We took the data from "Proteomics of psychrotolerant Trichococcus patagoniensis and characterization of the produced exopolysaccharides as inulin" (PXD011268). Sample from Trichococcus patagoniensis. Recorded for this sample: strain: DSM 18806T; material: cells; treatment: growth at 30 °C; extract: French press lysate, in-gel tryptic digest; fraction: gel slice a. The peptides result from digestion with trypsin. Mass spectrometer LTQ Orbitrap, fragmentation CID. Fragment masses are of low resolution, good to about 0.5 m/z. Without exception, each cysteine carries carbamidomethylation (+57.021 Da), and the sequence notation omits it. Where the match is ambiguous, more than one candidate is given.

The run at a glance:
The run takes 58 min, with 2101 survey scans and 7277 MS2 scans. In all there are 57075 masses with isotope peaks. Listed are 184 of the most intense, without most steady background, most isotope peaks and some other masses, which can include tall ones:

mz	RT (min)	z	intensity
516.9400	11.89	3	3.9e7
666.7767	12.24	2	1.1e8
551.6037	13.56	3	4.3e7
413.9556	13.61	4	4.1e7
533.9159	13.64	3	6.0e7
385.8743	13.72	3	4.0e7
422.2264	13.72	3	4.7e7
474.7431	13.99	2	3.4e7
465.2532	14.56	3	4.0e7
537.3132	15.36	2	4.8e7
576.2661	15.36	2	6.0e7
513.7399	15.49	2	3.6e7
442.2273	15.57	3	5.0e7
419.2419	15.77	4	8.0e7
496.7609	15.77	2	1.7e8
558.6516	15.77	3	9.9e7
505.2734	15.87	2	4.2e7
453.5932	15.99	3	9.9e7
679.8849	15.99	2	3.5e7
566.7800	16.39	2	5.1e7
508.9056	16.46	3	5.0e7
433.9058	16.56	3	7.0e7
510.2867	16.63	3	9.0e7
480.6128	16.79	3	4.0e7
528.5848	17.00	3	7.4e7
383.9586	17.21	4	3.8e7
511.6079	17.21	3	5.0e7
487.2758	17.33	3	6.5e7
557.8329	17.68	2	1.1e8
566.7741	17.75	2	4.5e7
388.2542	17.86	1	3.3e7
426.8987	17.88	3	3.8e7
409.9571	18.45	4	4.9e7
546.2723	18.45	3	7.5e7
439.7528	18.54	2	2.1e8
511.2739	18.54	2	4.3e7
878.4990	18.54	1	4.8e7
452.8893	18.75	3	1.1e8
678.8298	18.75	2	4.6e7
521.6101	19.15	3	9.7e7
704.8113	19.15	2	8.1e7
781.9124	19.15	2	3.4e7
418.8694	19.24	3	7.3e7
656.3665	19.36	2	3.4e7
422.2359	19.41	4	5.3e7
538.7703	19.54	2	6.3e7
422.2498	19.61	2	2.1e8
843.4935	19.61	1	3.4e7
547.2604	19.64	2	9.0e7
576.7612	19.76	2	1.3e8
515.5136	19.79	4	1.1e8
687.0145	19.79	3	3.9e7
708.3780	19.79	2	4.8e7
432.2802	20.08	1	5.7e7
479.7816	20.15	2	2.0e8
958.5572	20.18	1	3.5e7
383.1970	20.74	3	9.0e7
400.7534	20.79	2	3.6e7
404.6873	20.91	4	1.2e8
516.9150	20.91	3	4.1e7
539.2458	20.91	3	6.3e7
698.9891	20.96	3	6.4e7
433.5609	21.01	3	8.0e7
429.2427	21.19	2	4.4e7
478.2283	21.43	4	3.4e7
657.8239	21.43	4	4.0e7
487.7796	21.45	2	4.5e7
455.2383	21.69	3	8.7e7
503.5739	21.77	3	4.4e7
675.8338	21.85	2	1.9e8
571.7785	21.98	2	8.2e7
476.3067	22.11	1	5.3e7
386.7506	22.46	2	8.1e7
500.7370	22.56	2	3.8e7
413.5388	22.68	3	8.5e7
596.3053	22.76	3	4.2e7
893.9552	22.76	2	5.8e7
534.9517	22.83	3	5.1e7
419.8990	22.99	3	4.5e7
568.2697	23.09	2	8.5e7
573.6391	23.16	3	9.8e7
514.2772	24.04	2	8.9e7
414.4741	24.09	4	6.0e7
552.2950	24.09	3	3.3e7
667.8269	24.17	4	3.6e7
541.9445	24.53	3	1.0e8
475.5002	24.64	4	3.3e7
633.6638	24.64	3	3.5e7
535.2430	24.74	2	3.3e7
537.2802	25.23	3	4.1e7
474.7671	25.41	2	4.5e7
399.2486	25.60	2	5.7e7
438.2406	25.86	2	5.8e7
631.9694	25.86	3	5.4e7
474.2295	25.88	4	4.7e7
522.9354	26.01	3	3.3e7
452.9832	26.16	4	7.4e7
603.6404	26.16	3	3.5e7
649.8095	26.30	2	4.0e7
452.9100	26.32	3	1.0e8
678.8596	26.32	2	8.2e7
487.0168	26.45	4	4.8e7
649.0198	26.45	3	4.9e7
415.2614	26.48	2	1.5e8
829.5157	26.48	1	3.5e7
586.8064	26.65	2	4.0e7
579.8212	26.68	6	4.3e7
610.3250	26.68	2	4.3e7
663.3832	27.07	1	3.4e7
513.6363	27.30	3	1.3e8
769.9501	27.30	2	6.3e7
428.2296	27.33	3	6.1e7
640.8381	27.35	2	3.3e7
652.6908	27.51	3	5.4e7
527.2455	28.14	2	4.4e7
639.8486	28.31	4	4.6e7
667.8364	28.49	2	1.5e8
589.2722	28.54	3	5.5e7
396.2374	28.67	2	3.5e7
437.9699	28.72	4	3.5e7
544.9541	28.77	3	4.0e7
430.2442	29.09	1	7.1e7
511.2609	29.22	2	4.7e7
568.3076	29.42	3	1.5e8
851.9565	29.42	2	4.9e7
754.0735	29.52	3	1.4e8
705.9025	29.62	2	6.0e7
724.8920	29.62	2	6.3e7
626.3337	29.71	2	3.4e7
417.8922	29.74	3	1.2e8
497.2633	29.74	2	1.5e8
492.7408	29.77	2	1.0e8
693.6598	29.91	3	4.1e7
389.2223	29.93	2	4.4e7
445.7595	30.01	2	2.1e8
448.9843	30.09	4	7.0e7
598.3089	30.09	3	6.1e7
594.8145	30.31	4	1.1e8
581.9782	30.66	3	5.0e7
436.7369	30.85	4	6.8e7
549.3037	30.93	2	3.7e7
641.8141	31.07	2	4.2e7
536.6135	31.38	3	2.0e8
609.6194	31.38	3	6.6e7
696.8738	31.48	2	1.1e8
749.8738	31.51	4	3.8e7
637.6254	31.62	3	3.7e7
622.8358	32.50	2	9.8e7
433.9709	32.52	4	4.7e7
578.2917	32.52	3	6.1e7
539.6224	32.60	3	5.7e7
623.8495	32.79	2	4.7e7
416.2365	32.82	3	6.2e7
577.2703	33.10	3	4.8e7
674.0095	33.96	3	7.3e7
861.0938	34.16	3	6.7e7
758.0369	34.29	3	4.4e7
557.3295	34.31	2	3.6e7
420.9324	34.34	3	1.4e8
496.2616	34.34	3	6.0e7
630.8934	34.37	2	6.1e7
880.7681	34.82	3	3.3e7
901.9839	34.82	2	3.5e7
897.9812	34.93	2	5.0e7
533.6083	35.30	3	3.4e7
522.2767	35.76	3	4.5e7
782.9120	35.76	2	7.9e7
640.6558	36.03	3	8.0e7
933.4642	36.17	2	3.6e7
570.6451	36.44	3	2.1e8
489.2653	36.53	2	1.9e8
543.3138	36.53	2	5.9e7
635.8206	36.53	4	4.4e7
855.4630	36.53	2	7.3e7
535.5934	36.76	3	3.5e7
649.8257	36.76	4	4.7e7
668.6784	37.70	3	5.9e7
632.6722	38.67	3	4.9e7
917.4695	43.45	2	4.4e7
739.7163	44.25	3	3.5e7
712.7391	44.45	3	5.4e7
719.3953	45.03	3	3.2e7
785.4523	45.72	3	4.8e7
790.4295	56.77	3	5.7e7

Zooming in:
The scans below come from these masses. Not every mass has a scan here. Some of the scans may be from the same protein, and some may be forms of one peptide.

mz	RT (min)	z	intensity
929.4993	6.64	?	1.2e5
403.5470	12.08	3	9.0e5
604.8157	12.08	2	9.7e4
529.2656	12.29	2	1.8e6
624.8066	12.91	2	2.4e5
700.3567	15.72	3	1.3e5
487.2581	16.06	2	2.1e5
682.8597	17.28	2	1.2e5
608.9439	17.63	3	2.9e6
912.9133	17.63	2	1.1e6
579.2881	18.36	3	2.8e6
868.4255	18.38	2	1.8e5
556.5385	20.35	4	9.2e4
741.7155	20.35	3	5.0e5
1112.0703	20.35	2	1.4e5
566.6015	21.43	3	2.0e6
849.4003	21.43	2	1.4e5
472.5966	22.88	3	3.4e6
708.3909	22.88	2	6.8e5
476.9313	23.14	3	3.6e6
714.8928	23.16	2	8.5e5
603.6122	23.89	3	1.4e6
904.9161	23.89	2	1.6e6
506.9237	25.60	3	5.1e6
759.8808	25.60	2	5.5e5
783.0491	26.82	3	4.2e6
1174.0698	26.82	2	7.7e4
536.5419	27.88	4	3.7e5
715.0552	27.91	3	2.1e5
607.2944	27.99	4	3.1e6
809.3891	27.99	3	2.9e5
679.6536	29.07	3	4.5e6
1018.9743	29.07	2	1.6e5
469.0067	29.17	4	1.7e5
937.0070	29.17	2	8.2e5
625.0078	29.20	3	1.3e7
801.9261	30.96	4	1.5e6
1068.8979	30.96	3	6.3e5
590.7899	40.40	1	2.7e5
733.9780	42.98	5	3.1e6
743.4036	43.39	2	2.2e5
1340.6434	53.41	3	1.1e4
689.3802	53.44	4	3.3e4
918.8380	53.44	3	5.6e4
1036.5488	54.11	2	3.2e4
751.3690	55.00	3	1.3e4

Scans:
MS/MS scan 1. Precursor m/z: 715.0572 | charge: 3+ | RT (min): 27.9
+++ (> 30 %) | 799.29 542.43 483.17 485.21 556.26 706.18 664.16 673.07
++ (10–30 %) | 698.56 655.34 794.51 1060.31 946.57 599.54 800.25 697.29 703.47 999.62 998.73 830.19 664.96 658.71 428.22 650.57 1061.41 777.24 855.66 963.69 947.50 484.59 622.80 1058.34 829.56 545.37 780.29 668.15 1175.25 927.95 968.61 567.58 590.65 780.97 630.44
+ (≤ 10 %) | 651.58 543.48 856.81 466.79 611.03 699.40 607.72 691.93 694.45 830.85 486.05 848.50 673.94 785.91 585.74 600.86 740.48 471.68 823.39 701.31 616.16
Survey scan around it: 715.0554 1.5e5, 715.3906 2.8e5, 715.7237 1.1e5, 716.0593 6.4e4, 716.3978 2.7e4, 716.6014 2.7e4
Matches: {"GGRVLKEDIDNFSGVAPVAAK": 0.99}
Peak annotations:
- b8^2, 428.22
- b5, 483.17
- y5, 485.21
- y5 13C, 486.05
- b10^2, 542.43
- y6, 556.26
- y7, 655.34
- b12^2, 673.07
- b15^2, 794.51
- y9, 799.29
- y9 13C, 800.25
- y16^2, 830.85
- b18^2 or y18-18^2, 927.95
- b19^2, 963.69

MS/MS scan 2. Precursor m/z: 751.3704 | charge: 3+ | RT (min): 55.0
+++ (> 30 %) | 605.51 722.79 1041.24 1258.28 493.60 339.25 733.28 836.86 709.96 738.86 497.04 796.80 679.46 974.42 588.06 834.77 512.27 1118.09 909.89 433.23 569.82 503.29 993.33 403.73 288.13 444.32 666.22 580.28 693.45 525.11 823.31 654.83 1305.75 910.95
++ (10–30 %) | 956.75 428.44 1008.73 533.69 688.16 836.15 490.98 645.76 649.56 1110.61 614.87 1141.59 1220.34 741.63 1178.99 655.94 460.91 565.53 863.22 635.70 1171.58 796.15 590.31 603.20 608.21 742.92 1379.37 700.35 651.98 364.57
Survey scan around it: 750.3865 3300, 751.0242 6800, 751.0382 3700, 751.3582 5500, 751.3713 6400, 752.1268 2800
Matches: {"IALESEGNPEAFWNIFEER at M+1": 0.90}
Peak annotations:
- y3, 433.23
- y4, 580.28
- y5, 693.45
- b7, 700.35
- b13^2, 722.79
- b15^2, 836.86
- b16^2, 909.89
- b17^2, 974.42
- y7, 993.33

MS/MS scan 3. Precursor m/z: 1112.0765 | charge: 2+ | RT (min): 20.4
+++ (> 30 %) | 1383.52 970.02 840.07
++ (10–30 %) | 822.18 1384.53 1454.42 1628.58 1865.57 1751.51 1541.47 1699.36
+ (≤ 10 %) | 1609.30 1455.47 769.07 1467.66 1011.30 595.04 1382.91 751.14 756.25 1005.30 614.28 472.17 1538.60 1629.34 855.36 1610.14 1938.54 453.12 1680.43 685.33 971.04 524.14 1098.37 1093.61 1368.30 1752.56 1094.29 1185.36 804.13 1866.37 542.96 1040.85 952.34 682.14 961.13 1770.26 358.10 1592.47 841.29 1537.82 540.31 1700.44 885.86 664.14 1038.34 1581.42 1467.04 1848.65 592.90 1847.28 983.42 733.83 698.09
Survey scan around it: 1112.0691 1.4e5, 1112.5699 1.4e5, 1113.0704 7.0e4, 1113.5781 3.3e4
Matches: {"AAAAPAAASSAPTSSGVVAAAANPNK": 0.99}
Peak annotations:
- y3, 358.10
- b6, 453.12
- y4, 472.17
- b7, 524.14
- y5, 542.96
- b8, 595.04
- y6, 614.28
- b9-18, 664.14
- b9, 682.14
- y7, 685.33
- b10-18, 751.14
- y8, 756.25
- b10, 769.07
- b11-18, 822.18
- b11, 840.07
- y9, 855.36
- y20^2, 885.86
- y22^2, 970.02
- y23^2, 1005.30
- y11, 1011.30
- b13, 1038.34
- y24^2, 1040.85
- y12, 1098.37
- y13, 1185.36
- b17, 1368.30
- y15, 1383.52
- y15 13C, 1384.53
- y16, 1454.42
- y16 13C, 1455.47
- b18, 1467.66
- b19, 1538.60
- y17, 1541.47
- y18, 1628.58
- b21, 1680.43
- b22, 1751.51
- b23-17, 1848.65
- b23, 1865.57
- b23 13C, 1866.37

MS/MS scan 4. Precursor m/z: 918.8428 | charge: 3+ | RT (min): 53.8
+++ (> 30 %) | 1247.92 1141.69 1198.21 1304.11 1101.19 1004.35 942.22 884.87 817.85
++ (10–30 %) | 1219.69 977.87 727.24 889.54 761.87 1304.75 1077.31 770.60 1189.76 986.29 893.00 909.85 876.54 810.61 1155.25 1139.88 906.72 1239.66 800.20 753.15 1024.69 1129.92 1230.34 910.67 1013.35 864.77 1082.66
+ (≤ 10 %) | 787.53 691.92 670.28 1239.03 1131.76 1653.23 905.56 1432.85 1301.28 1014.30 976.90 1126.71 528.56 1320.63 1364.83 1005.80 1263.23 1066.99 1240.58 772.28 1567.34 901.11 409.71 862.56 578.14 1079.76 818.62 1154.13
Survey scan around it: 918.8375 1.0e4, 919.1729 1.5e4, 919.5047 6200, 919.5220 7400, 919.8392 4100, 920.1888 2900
Matches: {"ALAATVRDFPILNASIDDAAQEIVLK": 0.99}
Peak annotations:
- b11^2, 578.14
- b13^2, 691.92
- b14^2, 727.24
- b15-18^2, 761.87
- b15^2, 770.60
- y7 or y15^2, 800.20
- b17^2, 884.87
- y17^2, 905.56
- b18^2, 942.22
- b19^2, 977.87
- y9, 986.29
- b20-18^2, 1004.35
- b20^2, 1013.35
- b21^2, 1077.31
- y10, 1101.19
- b22^2, 1141.69
- b23^2, 1198.21
- b24-18^2, 1239.03
- b24^2, 1247.92
- y12, 1301.28
- b25^2, 1304.75

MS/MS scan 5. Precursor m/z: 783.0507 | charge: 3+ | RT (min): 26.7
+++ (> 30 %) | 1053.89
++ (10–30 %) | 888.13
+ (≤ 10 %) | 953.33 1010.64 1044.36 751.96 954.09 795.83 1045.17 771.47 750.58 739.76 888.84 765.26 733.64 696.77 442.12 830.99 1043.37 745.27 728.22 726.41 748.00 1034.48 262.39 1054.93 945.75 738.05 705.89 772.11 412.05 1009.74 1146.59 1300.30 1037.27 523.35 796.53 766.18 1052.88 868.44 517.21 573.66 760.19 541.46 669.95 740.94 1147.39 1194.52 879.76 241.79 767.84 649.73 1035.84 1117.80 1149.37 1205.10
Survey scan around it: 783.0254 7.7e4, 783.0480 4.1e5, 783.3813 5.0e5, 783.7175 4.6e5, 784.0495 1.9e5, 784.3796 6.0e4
Matches: {"IQSLMNADQSIVNENANKDSR": 0.99}
Peak annotations:
- y2, 262.39
- b4, 442.12
- y14^2, 795.83
- y15^2, 830.99
- y16^2, 888.13
- y17^2, 953.33
- b19-18^2, 1034.48
- b19^2, 1043.37
- y19^2, 1053.89

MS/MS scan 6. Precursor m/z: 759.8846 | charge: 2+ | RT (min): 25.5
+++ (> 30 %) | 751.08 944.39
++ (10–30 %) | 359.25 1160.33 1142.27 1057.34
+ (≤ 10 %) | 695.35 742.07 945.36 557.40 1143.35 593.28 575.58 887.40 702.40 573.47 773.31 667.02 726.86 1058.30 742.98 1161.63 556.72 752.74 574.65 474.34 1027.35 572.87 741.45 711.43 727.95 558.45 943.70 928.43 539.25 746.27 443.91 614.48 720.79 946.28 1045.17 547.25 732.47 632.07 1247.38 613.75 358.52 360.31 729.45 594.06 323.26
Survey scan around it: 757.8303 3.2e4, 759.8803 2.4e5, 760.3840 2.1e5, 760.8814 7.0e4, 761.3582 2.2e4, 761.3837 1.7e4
Matches: {"EGFKIGNAEVDSPR": 0.99}
Peak annotations:
- y3, 359.25
- y3 13C, 360.31
- y4, 474.34
- b5-18, 557.40
- b5-18 13C, 558.45
- y5, 573.47
- y11^2, 593.28
- y12^2, 667.02
- y13^2, 695.35
- y6, 702.40
- parent-18^2, 751.08
- y7, 773.31
- y8, 887.40
- y9, 944.39
- y9 13C, 945.36
- y10, 1057.34
- y10 13C, 1058.30
- b11, 1160.33

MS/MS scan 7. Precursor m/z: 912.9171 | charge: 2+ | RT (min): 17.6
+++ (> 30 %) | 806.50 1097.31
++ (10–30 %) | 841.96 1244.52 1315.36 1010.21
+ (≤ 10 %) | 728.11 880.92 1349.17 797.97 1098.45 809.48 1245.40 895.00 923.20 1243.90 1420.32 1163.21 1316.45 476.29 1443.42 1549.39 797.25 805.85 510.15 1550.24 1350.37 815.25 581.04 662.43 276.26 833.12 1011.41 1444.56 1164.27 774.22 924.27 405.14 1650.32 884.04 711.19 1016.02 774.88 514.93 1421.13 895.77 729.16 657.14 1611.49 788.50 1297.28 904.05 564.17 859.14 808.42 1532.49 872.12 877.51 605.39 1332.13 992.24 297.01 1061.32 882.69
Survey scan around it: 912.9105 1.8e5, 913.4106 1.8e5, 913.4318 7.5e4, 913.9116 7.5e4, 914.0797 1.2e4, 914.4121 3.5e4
Matches: {"AAAPAQAFSSNM[Oxidation]GEAETR": 0.99}
Peak annotations:
- y3, 405.14
- y4, 476.29
- b6, 510.15
- b7, 581.04
- b8, 728.11
- b8 13C, 729.16
- b9-18, 797.25
- y15^2, 806.50
- b9, 815.25
- y16^2, 841.96
- y8, 923.20
- y8 13C, 924.27
- y9, 1010.21
- y9 13C, 1011.41
- y10, 1097.31
- y10 13C, 1098.45
- b12, 1163.21
- b12 13C, 1164.27
- y11, 1244.52
- y11 13C, 1245.40
- y12, 1315.36
- y12 13C, 1316.45
- b14, 1349.17
- b15, 1420.32
- b15 13C, 1421.13
- y13, 1443.42
- y13 13C, 1444.56
- b16, 1549.39
- b16 13C, 1550.24
- b17, 1650.32

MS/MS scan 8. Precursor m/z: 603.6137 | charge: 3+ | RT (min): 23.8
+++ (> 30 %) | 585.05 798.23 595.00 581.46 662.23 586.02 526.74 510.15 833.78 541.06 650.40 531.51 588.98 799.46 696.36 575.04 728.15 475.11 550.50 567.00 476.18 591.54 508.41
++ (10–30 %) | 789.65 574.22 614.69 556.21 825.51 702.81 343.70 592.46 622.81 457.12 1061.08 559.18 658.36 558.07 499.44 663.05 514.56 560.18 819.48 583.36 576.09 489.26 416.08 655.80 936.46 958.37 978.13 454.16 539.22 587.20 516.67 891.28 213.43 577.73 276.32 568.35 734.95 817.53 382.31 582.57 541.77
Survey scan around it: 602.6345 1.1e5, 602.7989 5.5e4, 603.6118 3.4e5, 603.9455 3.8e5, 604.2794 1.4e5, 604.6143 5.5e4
Relative to scan 7, this peptide measures about 16.00 Da lighter. Shared peaks include that scan's b6 and b8. Moved by the same mass, divided by the ion's charge: that scan's y15^2 to 798.23, y16^2 to 833.78.
Matches: {"AAAPAQAFSSNMGEAETR": 0.99}
Peak annotations:
- y2, 276.32
- b5, 382.31
- y8^2, 454.16
- b6, 510.15
- y10^2, 541.06
- b12^2, 574.22
- y11^2, 614.69
- y12^2, 650.40
- b14-18^2, 658.36
- y6, 662.23
- y6 13C, 663.05
- b15^2, 702.81
- b8, 728.15
- y15^2, 798.23
- y16^2, 833.78

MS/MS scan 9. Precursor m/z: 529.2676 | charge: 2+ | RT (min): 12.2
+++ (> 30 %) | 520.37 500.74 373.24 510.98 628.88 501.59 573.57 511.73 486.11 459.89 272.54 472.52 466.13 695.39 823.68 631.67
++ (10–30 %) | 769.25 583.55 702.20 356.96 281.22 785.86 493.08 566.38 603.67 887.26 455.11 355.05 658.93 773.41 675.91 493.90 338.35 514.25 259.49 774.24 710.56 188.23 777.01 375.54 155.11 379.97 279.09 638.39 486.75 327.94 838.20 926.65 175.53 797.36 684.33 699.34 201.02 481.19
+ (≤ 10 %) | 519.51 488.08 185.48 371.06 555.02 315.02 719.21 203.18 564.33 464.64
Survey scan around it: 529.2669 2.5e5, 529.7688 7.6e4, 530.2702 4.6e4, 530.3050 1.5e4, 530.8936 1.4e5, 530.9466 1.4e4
Compared with scan 6, this peptide measures about 461.23 Da lighter. Recurring here: that scan's y5 and y7. Shifted by that mass: scan 6's b11 to 699.34 (b7 here).
Matches: {"IGNAEVDSPR": 0.99}
Peak annotations:
- y1, 175.53
- y2, 272.54
- b4-18, 338.35
- parent-18^2, 520.37
- y5, 573.57
- b7, 699.34
- y7, 773.41
- y9-18, 926.65

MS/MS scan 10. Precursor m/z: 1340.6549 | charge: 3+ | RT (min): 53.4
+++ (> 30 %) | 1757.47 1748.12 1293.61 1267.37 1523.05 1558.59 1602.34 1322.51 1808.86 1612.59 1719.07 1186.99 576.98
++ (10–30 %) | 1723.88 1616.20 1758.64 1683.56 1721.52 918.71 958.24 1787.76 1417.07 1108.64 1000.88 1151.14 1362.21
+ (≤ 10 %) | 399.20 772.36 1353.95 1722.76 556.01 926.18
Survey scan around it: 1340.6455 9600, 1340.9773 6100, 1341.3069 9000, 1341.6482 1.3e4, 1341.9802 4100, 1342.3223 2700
Matches: {"SVNTATAQMAQIFAN[Deamidated]VASSQYGGCSADRVDEVLAPYAR": 0.55, "SVNTATAQMAQIFANVASSQ[Deamidated]YGGCSADRVDEVLAPYAR": 0.20, "SVNTATAQMAQ[Deamidated]IFANVASSQYGGCSADRVDEVLAPYAR": 0.05, "none of these": 0.20}
Peak annotations (first sequence):
- b6-18, 556.01
- y5, 576.98
- y7-17 or y14-18^2, 772.36
- b10-17, 958.24
- y21^2, 1151.14
- y22^2, 1186.99
- y24^2, 1293.61
- y28^2, 1523.05
- y29^2, 1558.59
- b31^2, 1616.20
- y15, 1721.52
- y32^2, 1723.88
- b34^2, 1757.47

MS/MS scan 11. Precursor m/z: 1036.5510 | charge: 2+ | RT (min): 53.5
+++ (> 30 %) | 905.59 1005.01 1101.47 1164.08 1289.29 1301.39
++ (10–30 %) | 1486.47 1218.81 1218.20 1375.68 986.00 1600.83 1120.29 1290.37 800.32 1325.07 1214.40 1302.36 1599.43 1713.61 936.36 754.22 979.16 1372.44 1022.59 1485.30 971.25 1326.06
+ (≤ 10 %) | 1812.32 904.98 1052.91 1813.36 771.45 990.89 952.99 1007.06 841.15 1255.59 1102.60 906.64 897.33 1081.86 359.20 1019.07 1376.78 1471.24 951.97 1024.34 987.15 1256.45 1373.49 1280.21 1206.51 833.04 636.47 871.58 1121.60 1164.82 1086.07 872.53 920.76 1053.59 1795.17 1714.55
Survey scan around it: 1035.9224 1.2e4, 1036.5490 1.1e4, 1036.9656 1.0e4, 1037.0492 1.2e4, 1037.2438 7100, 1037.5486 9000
Compared with scan 4, this peptide measures about 682.42 Da lighter. The peaks in common include that scan's y10, y12 and y17^2.
Matches: {"DFPILNASIDDAAQEIVLK": 0.99}
Peak annotations:
- y3, 359.20
- b7-17, 754.22
- y7, 800.32
- b8-17, 841.15
- y17^2, 905.59
- b9, 971.25
- y18^2, 979.16
- b10, 1086.07
- y10, 1101.47
- y10 13C, 1102.60
- y11, 1214.40
- y12, 1301.39
- y12 13C, 1302.36
- y13, 1372.44
- y13 13C, 1373.49
- b14, 1471.24
- y14, 1486.47
- y15, 1599.43
- b16, 1713.61
- b16 13C, 1714.55

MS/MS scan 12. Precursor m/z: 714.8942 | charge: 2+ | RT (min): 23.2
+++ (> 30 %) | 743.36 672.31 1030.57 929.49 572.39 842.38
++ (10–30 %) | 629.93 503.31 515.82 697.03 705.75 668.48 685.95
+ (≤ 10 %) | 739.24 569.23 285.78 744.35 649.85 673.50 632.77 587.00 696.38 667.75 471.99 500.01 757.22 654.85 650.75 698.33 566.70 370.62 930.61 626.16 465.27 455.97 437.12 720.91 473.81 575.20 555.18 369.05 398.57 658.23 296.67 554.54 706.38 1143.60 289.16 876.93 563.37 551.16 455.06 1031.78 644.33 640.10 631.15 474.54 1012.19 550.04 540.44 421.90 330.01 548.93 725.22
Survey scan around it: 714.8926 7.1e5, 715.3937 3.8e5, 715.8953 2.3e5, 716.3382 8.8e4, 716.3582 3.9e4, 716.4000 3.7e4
Matches: {"GIDITSVAPTGKGGR": 0.99}
Peak annotations:
- y3, 289.16
- y11^2, 515.82
- b6-18, 569.23
- y12^2, 572.39
- y6, 575.20
- y13^2, 629.93
- b7-18, 668.48
- y7, 672.31
- y7 13C, 673.50
- parent-18^2, 705.75
- y8-18, 725.22
- b8-18, 739.24
- y8, 743.36
- y8 13C, 744.35
- b8, 757.22
- y9, 842.38
- y10, 929.49
- y10 13C, 930.61
- y11, 1030.57
- y12, 1143.60

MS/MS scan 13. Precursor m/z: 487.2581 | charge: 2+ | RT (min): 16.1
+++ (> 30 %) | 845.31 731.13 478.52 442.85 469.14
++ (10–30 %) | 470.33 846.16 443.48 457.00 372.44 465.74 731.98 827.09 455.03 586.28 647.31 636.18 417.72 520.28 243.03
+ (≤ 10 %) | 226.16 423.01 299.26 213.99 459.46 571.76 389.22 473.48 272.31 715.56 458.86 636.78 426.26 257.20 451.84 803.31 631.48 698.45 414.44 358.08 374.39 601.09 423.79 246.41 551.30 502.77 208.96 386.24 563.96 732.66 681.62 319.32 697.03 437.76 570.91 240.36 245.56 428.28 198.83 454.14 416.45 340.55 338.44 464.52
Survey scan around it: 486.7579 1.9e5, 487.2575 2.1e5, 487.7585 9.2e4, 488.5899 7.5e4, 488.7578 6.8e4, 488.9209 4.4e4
Matches: {"KNPNPFEK": 0.98}
Peak annotations:
- b2-17, 226.16
- b2, 243.03
- y3, 423.01
- b4, 454.14
- parent-18^2, 478.52
- y4, 520.28
- b5, 551.30
- y6, 731.13
- y6 13C, 731.98
- b7, 827.09
- y7, 845.31
- y7 13C, 846.16

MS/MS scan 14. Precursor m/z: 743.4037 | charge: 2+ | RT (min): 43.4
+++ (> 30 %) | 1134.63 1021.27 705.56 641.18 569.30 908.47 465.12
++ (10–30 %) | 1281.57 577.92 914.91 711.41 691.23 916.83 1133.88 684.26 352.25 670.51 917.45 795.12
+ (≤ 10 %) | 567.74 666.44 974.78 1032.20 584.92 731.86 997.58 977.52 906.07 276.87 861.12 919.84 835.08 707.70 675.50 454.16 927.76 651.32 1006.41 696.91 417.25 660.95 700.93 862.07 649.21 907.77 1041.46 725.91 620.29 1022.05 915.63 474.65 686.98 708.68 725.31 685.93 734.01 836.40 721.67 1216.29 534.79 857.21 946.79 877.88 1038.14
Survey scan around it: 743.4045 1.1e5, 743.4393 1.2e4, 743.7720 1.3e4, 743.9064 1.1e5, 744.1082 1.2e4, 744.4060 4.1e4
Matches: {"RLLADPELLLM[Oxidation]EG": 0.99}
Peak annotations:
- y3, 352.25
- b4, 454.16
- y4, 465.12
- b10^2, 567.74
- b5, 569.30
- y5, 577.92
- b11^2, 641.18
- b6-17, 649.21
- b6, 666.44
- y6, 691.23
- b7, 795.12
- b8, 908.47
- y8, 917.45
- b9, 1021.27
- y9, 1032.20
- b10, 1134.63
- b11, 1281.57

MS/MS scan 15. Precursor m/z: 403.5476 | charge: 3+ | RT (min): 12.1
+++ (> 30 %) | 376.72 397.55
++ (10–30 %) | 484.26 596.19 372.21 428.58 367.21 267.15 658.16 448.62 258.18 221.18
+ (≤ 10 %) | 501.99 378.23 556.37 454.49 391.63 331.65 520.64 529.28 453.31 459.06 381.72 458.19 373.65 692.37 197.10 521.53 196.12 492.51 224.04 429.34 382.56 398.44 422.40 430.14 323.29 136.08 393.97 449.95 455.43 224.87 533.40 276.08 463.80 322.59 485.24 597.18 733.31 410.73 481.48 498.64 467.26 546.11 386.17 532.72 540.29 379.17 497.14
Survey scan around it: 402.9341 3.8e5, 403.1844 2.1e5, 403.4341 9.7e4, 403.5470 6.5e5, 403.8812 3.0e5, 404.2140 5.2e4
Matches: {"QIAYAEEKTR": 0.99}
Peak annotations:
- b2-18, 224.04
- y2-18, 258.18
- y4^2, 267.15
- y5^2, 331.65
- y6^2, 367.21
- parent-18^3, 397.55
- y7^2, 448.62
- y8^2, 484.26
- b5-18, 529.28

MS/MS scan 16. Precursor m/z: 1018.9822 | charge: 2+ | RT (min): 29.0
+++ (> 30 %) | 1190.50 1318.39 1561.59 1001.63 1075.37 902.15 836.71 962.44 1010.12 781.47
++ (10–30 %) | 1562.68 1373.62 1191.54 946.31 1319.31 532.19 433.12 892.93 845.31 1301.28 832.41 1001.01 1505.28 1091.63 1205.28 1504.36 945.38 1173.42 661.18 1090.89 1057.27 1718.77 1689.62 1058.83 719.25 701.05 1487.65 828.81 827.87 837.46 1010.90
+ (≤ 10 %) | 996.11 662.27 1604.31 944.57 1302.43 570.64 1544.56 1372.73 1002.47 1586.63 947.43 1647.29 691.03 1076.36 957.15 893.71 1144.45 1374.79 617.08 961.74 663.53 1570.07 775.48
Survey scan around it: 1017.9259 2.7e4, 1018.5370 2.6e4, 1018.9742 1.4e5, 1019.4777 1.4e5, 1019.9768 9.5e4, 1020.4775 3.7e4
Matches: {"SFLQGWKDENGNEVNSGR": 0.99}
Peak annotations:
- y4, 433.12
- y5, 532.19
- y6, 661.18
- b6, 719.25
- y7, 775.48
- y14^2, 781.47
- y8, 832.41
- y15^2, 845.31
- y16^2, 902.15
- b8-18, 944.57
- b8-17, 945.38
- y9, 946.31
- y9 13C, 947.43
- b8, 962.44
- parent-18^2, 1010.12
- y10, 1075.37
- y10 13C, 1076.36
- b9, 1091.63
- y11-17, 1173.42
- y11, 1190.50
- y11 13C, 1191.54
- b10, 1205.28
- y12, 1318.39
- y12 13C, 1319.31
- b13-18 or y13-17, 1487.65
- y13, 1504.36
- y14-17, 1544.56
- y14, 1561.59
- y14 13C, 1562.68
- b14-18, 1586.63
- y15, 1689.62
- b15, 1718.77

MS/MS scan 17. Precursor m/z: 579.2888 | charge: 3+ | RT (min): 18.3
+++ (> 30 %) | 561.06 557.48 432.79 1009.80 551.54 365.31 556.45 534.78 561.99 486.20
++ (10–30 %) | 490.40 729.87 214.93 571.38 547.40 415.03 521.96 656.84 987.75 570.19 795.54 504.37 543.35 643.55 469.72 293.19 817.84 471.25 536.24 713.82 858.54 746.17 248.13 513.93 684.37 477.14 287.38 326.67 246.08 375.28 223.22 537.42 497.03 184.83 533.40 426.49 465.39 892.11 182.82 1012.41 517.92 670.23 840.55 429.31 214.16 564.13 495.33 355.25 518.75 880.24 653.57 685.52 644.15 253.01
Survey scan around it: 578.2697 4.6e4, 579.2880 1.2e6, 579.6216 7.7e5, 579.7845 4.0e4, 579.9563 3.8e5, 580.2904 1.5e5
Matches: {"KGTNLETQDPNYDIK": 0.95}
Peak annotations:
- y3, 375.28
- y7^2, 432.79
- y8^2, 497.03
- y9^2, 547.40
- b14^2 or y14-18^2, 795.54

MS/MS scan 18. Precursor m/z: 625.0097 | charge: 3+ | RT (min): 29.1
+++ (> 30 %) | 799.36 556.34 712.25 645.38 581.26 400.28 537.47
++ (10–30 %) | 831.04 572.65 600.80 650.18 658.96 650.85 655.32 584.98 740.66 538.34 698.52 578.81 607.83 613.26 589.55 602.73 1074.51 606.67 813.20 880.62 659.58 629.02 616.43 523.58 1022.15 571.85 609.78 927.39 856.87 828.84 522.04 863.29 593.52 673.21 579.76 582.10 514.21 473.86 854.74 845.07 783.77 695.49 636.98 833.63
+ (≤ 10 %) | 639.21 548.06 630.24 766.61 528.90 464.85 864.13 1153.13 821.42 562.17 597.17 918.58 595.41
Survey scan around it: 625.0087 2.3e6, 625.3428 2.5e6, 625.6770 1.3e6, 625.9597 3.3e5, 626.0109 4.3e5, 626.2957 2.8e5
Against scan 1, the neutral mass is about 270.14 Da lighter. Recurring here: scan 1's y6, y7, y9 and y16^2. Shifted by that mass, divided by the ion's charge: that scan's b15^2 to 659.58 (b12^2 here).
Matches: {"VLKEDIDNFSGVAPVAAK": 0.99}
Peak annotations:
- y9^2, 400.28
- y10^2, 473.86
- b9^2, 537.47
- y6, 556.34
- b10^2, 581.26
- b11^2, 609.78
- y7, 655.32
- b12^2, 659.58
- y8, 712.25
- y9, 799.36
- b7, 813.20
- y16^2, 831.04
- b8, 927.39
- b9, 1074.51

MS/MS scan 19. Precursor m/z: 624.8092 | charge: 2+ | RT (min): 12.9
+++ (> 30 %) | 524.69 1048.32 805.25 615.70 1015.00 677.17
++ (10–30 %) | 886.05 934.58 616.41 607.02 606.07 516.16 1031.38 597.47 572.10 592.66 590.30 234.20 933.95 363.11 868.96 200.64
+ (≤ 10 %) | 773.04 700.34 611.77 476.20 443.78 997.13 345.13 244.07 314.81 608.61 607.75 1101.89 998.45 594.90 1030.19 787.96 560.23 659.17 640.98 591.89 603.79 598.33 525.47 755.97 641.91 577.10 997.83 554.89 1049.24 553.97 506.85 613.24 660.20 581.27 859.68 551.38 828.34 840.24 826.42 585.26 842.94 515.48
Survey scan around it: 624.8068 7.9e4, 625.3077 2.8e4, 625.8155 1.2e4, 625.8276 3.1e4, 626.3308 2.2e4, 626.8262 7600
Matches: {"SINEQSNLESK": 0.99}
Peak annotations:
- y2, 234.20
- b3, 314.81
- y3-18, 345.13
- y3, 363.11
- y4, 476.20
- y9^2, 524.69
- b5-18, 553.97
- b5, 572.10
- y10^2, 581.27
- y5, 590.30
- parent-18^2, 615.70
- y6, 677.17
- b7, 773.04
- y7, 805.25
- b8, 886.05
- y9-18, 1030.19
- y9-17, 1031.38
- y9, 1048.32
- y9 13C, 1049.24

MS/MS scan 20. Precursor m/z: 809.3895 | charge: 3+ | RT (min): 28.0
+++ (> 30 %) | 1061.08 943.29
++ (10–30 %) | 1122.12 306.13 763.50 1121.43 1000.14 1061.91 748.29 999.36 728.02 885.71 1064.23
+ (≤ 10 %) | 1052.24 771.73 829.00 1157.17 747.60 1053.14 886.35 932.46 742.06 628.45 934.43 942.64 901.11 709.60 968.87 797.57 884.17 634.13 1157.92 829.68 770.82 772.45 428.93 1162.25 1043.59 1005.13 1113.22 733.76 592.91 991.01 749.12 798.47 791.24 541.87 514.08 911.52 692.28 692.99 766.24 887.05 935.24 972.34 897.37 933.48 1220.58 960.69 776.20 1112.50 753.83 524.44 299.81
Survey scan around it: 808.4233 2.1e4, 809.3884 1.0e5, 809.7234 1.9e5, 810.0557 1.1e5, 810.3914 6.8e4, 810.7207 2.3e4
Matches: {"IADEINNMAAQAHDGKLAAADMR": 0.99}
Peak annotations:
- y2, 306.13
- y11^2, 592.91
- y6, 634.13
- y13^2, 692.28
- y14^2, 728.02
- y21^3 or b14^2, 748.29
- y15^2, 763.50
- y16^2, 829.00
- y17^2, 885.71
- y18^2, 943.29
- b9, 972.34
- y19^2, 999.36
- b10, 1043.59
- b21-18^2, 1052.24
- b21^2, 1061.08
- y20^2, 1064.23
- y21^2, 1121.43
- y22^2, 1157.17

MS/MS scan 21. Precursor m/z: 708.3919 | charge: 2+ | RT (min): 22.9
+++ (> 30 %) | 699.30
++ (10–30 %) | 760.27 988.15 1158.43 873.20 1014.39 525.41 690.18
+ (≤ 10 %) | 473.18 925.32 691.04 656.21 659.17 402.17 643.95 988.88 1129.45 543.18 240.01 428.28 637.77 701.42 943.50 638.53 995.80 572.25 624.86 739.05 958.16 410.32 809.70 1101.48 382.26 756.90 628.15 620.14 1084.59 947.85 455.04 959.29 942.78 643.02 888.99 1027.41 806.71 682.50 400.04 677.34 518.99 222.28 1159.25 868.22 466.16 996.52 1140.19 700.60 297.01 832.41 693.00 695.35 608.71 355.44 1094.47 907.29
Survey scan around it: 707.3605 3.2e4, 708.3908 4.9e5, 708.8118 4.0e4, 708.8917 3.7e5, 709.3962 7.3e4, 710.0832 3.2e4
Matches: {"EKGIDITSVAPTGK": 0.99}
Peak annotations:
- b2-18, 240.01
- y4, 402.17
- y5, 473.18
- b5, 543.18
- y6, 572.25
- y13^2, 643.95
- b6, 656.21
- y7, 659.17
- parent-18^2, 699.30
- y8, 760.27
- y9, 873.20
- b9-18, 925.32
- b9, 943.50
- y10, 988.15
- b10, 1014.39
- y11, 1101.48
- y12, 1158.43
- y12 13C, 1159.25

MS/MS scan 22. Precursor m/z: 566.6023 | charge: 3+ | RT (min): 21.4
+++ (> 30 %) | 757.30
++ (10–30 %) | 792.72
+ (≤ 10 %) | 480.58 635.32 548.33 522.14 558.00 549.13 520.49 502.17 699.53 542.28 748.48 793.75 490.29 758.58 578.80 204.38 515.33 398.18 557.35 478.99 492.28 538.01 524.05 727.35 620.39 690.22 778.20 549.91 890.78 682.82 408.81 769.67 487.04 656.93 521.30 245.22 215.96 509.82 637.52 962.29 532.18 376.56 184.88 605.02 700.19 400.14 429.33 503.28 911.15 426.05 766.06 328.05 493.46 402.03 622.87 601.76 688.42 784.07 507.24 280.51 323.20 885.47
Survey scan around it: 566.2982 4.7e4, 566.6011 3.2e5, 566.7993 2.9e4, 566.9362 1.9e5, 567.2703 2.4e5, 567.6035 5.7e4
Relative to scan 20, the neutral mass is about 728.36 Da lighter. Moved by the same mass, divided by the ion's charge: scan 20's y18^2 to 578.80 (y11^2 here), y19^2 to 635.32 (y12^2 here), y21^2 to 757.30 (y14^2 here), y22^2 to 792.72 (y15^2 here).
Matches: {"IADEINNMAAQAHDGK": 0.99}
Peak annotations:
- b5, 542.28
- y11^2, 578.80
- y12^2, 635.32
- y14^2, 757.30
- y15^2, 792.72

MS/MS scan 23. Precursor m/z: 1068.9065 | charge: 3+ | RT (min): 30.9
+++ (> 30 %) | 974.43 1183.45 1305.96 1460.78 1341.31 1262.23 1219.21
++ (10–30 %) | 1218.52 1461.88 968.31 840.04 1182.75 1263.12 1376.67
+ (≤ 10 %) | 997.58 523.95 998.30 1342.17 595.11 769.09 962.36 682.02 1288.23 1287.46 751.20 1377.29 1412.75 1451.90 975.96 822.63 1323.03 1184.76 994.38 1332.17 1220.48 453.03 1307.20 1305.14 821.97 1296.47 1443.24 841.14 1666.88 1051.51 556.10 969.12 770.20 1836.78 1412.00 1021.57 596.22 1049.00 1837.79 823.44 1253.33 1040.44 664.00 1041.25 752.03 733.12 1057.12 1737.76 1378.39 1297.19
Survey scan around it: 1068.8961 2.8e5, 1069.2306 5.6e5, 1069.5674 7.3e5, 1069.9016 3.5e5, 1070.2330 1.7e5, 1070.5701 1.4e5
Compared with scan 3, this peptide measures about 981.56 Da heavier. The peaks in common include that scan's b6, b7, b8, b9, b10 and b11. Shifted by that mass, divided by the ion's charge: scan 3's y8 to 1737.76 (y17 here), y9 to 1836.78 (y18 here), y20^2 to 1376.67 (y29^2 here), y22^2 to 1460.78 (y31^2 here).
Matches: {"AAAAPAAASSAPTSSGVVAAAANPNKQVLAMPSVR": 0.90}
Peak annotations:
- b6, 453.03
- b7, 523.95
- b8, 595.11
- b8 13C, 596.22
- b9, 682.02
- b10-18, 751.20
- b10-18 13C, 752.03
- b10, 769.09
- b10 13C, 770.20
- b11, 840.04
- b11 13C, 841.14
- y19^2, 968.31
- y31^3, 974.43
- y32^3, 997.58
- y24^2, 1183.45
- y25^2, 1218.52
- y26^2, 1262.23
- y27-18^2, 1296.47
- y27^2, 1305.96
- y28^2, 1341.31
- y29^2, 1376.67
- y31^2, 1460.78
- y17, 1737.76
- y18, 1836.78
- y18 13C, 1837.79

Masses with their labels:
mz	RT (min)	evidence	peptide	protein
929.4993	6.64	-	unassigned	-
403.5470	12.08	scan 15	QIAYAEEKTR	Ribonucleoside-triphosphate reductase class III catalytic subunit (A0A2T5IJN1)
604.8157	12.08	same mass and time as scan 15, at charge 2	QIAYAEEKTR	Ribonucleoside-triphosphate reductase class III catalytic subunit (A0A2T5IJN1)
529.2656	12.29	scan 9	IGNAEVDSPR	Ribonucleoside-triphosphate reductase class III catalytic subunit (A0A2T5IJN1)
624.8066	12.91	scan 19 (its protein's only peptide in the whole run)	SINEQSNLESK	PTS system sucrose-specific EIIBCA component (A0A2T5IEF2) (rests on one peptide)
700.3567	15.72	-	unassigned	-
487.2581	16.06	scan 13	KNPNPFEK	Ribonucleoside-triphosphate reductase class III catalytic subunit (A0A2T5IJN1)
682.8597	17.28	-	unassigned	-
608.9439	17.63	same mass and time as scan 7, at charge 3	AAAPAQAFSSNM[Oxidation]GEAETR	Dihydrolipoamide acetyltransferase component of pyruvate dehydrogenase complex (A0A2T5IRD0)
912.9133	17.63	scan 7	AAAPAQAFSSNM[Oxidation]GEAETR	Dihydrolipoamide acetyltransferase component of pyruvate dehydrogenase complex (A0A2T5IRD0)
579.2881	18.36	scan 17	KGTNLETQDPNYDIK	Ribonucleoside-triphosphate reductase class III catalytic subunit (A0A2T5IJN1)
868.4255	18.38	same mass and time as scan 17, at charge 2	KGTNLETQDPNYDIK	Ribonucleoside-triphosphate reductase class III catalytic subunit (A0A2T5IJN1)
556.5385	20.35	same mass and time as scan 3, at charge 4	AAAAPAAASSAPTSSGVVAAAANPNK	Dihydrolipoamide acetyltransferase component of pyruvate dehydrogenase complex (A0A2T5IRD0)
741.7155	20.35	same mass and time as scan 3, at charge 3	AAAAPAAASSAPTSSGVVAAAANPNK	Dihydrolipoamide acetyltransferase component of pyruvate dehydrogenase complex (A0A2T5IRD0)
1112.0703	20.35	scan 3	AAAAPAAASSAPTSSGVVAAAANPNK	Dihydrolipoamide acetyltransferase component of pyruvate dehydrogenase complex (A0A2T5IRD0)
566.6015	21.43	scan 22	IADEINNMAAQAHDGK	Dihydrolipoamide acetyltransferase component of pyruvate dehydrogenase complex (A0A2T5IRD0)
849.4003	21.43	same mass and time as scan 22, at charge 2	IADEINNMAAQAHDGK	Dihydrolipoamide acetyltransferase component of pyruvate dehydrogenase complex (A0A2T5IRD0)
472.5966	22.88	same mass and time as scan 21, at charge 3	EKGIDITSVAPTGK	Dihydrolipoamide acetyltransferase component of pyruvate dehydrogenase complex (A0A2T5IRD0)
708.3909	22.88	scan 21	EKGIDITSVAPTGK	Dihydrolipoamide acetyltransferase component of pyruvate dehydrogenase complex (A0A2T5IRD0)
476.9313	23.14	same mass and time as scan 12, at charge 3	GIDITSVAPTGKGGR	Dihydrolipoamide acetyltransferase component of pyruvate dehydrogenase complex (A0A2T5IRD0)
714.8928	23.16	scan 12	GIDITSVAPTGKGGR	Dihydrolipoamide acetyltransferase component of pyruvate dehydrogenase complex (A0A2T5IRD0)
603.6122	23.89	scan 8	AAAPAQAFSSNMGEAETR	Dihydrolipoamide acetyltransferase component of pyruvate dehydrogenase complex (A0A2T5IRD0)
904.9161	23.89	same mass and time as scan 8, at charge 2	AAAPAQAFSSNMGEAETR	Dihydrolipoamide acetyltransferase component of pyruvate dehydrogenase complex (A0A2T5IRD0)
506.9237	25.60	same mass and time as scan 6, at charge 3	EGFKIGNAEVDSPR	Ribonucleoside-triphosphate reductase class III catalytic subunit (A0A2T5IJN1)
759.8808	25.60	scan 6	EGFKIGNAEVDSPR	Ribonucleoside-triphosphate reductase class III catalytic subunit (A0A2T5IJN1)
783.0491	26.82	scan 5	IQSLMNADQSIVNENANKDSR	Ribonucleoside-triphosphate reductase class III catalytic subunit (A0A2T5IJN1)
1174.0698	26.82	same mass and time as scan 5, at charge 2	IQSLMNADQSIVNENANKDSR	Ribonucleoside-triphosphate reductase class III catalytic subunit (A0A2T5IJN1)
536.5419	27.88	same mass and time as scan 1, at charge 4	GGRVLKEDIDNFSGVAPVAAK	Dihydrolipoamide acetyltransferase component of pyruvate dehydrogenase complex (A0A2T5IRD0)
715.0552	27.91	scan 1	GGRVLKEDIDNFSGVAPVAAK	Dihydrolipoamide acetyltransferase component of pyruvate dehydrogenase complex (A0A2T5IRD0)
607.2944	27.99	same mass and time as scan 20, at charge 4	IADEINNMAAQAHDGKLAAADMR	Dihydrolipoamide acetyltransferase component of pyruvate dehydrogenase complex (A0A2T5IRD0)
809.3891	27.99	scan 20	IADEINNMAAQAHDGKLAAADMR	Dihydrolipoamide acetyltransferase component of pyruvate dehydrogenase complex (A0A2T5IRD0)
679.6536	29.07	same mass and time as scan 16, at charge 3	SFLQGWKDENGNEVNSGR	Ribonucleoside-triphosphate reductase class III catalytic subunit (A0A2T5IJN1)
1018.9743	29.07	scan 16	SFLQGWKDENGNEVNSGR	Ribonucleoside-triphosphate reductase class III catalytic subunit (A0A2T5IJN1)
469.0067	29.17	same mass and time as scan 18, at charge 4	VLKEDIDNFSGVAPVAAK	Dihydrolipoamide acetyltransferase component of pyruvate dehydrogenase complex (A0A2T5IRD0)
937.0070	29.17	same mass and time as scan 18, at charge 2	VLKEDIDNFSGVAPVAAK	Dihydrolipoamide acetyltransferase component of pyruvate dehydrogenase complex (A0A2T5IRD0)
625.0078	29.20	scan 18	VLKEDIDNFSGVAPVAAK	Dihydrolipoamide acetyltransferase component of pyruvate dehydrogenase complex (A0A2T5IRD0)
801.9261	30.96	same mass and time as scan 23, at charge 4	AAAAPAAASSAPTSSGVVAAAANPNKQVLAMPSVR	Dihydrolipoamide acetyltransferase component of pyruvate dehydrogenase complex (A0A2T5IRD0)
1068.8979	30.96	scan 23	AAAAPAAASSAPTSSGVVAAAANPNKQVLAMPSVR	Dihydrolipoamide acetyltransferase component of pyruvate dehydrogenase complex (A0A2T5IRD0)
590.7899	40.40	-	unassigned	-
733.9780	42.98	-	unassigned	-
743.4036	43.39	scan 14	RLLADPELLLM[Oxidation]EG	Dihydrolipoamide acetyltransferase component of pyruvate dehydrogenase complex (A0A2T5IRD0)
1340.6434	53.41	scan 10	SVNTATAQMAQIFAN[Deamidated]VASSQYGGCSADRVDEVLAPYAR (uncertain)	Ribonucleoside-triphosphate reductase class III catalytic subunit (A0A2T5IJN1)
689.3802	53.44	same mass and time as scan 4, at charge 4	ALAATVRDFPILNASIDDAAQEIVLK	Dihydrolipoamide acetyltransferase component of pyruvate dehydrogenase complex (A0A2T5IRD0)
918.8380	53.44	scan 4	ALAATVRDFPILNASIDDAAQEIVLK	Dihydrolipoamide acetyltransferase component of pyruvate dehydrogenase complex (A0A2T5IRD0)
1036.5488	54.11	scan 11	DFPILNASIDDAAQEIVLK	Dihydrolipoamide acetyltransferase component of pyruvate dehydrogenase complex (A0A2T5IRD0)
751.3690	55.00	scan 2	IALESEGNPEAFWNIFEER at M+1	Ribonucleoside-triphosphate reductase class III catalytic subunit (A0A2T5IJN1)

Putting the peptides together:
- Scans 1, 3, 4, 7, 8, 11, 12, 14, 18, 20, 21, 22 and 23: 12 peptides of Dihydrolipoamide acetyltransferase component of pyruvate dehydrogenase complex (C8U37_101219, A0A2T5IRD0). These scans cover residues 199-233, 238-272, 301-318, 380-405, 436-458 and 535-547 of its 547 residues.
- Scans 2, 5, 6, 9, 10, 13, 15, 16 and 17: 9 peptides of Ribonucleoside-triphosphate reductase class III catalytic subunit (C8U37_11194, A0A2T5IJN1). These scans cover residues 129-149, 211-262, 282-291, 363-377, 413-430, 443-461 and 609-616 of its 740 residues.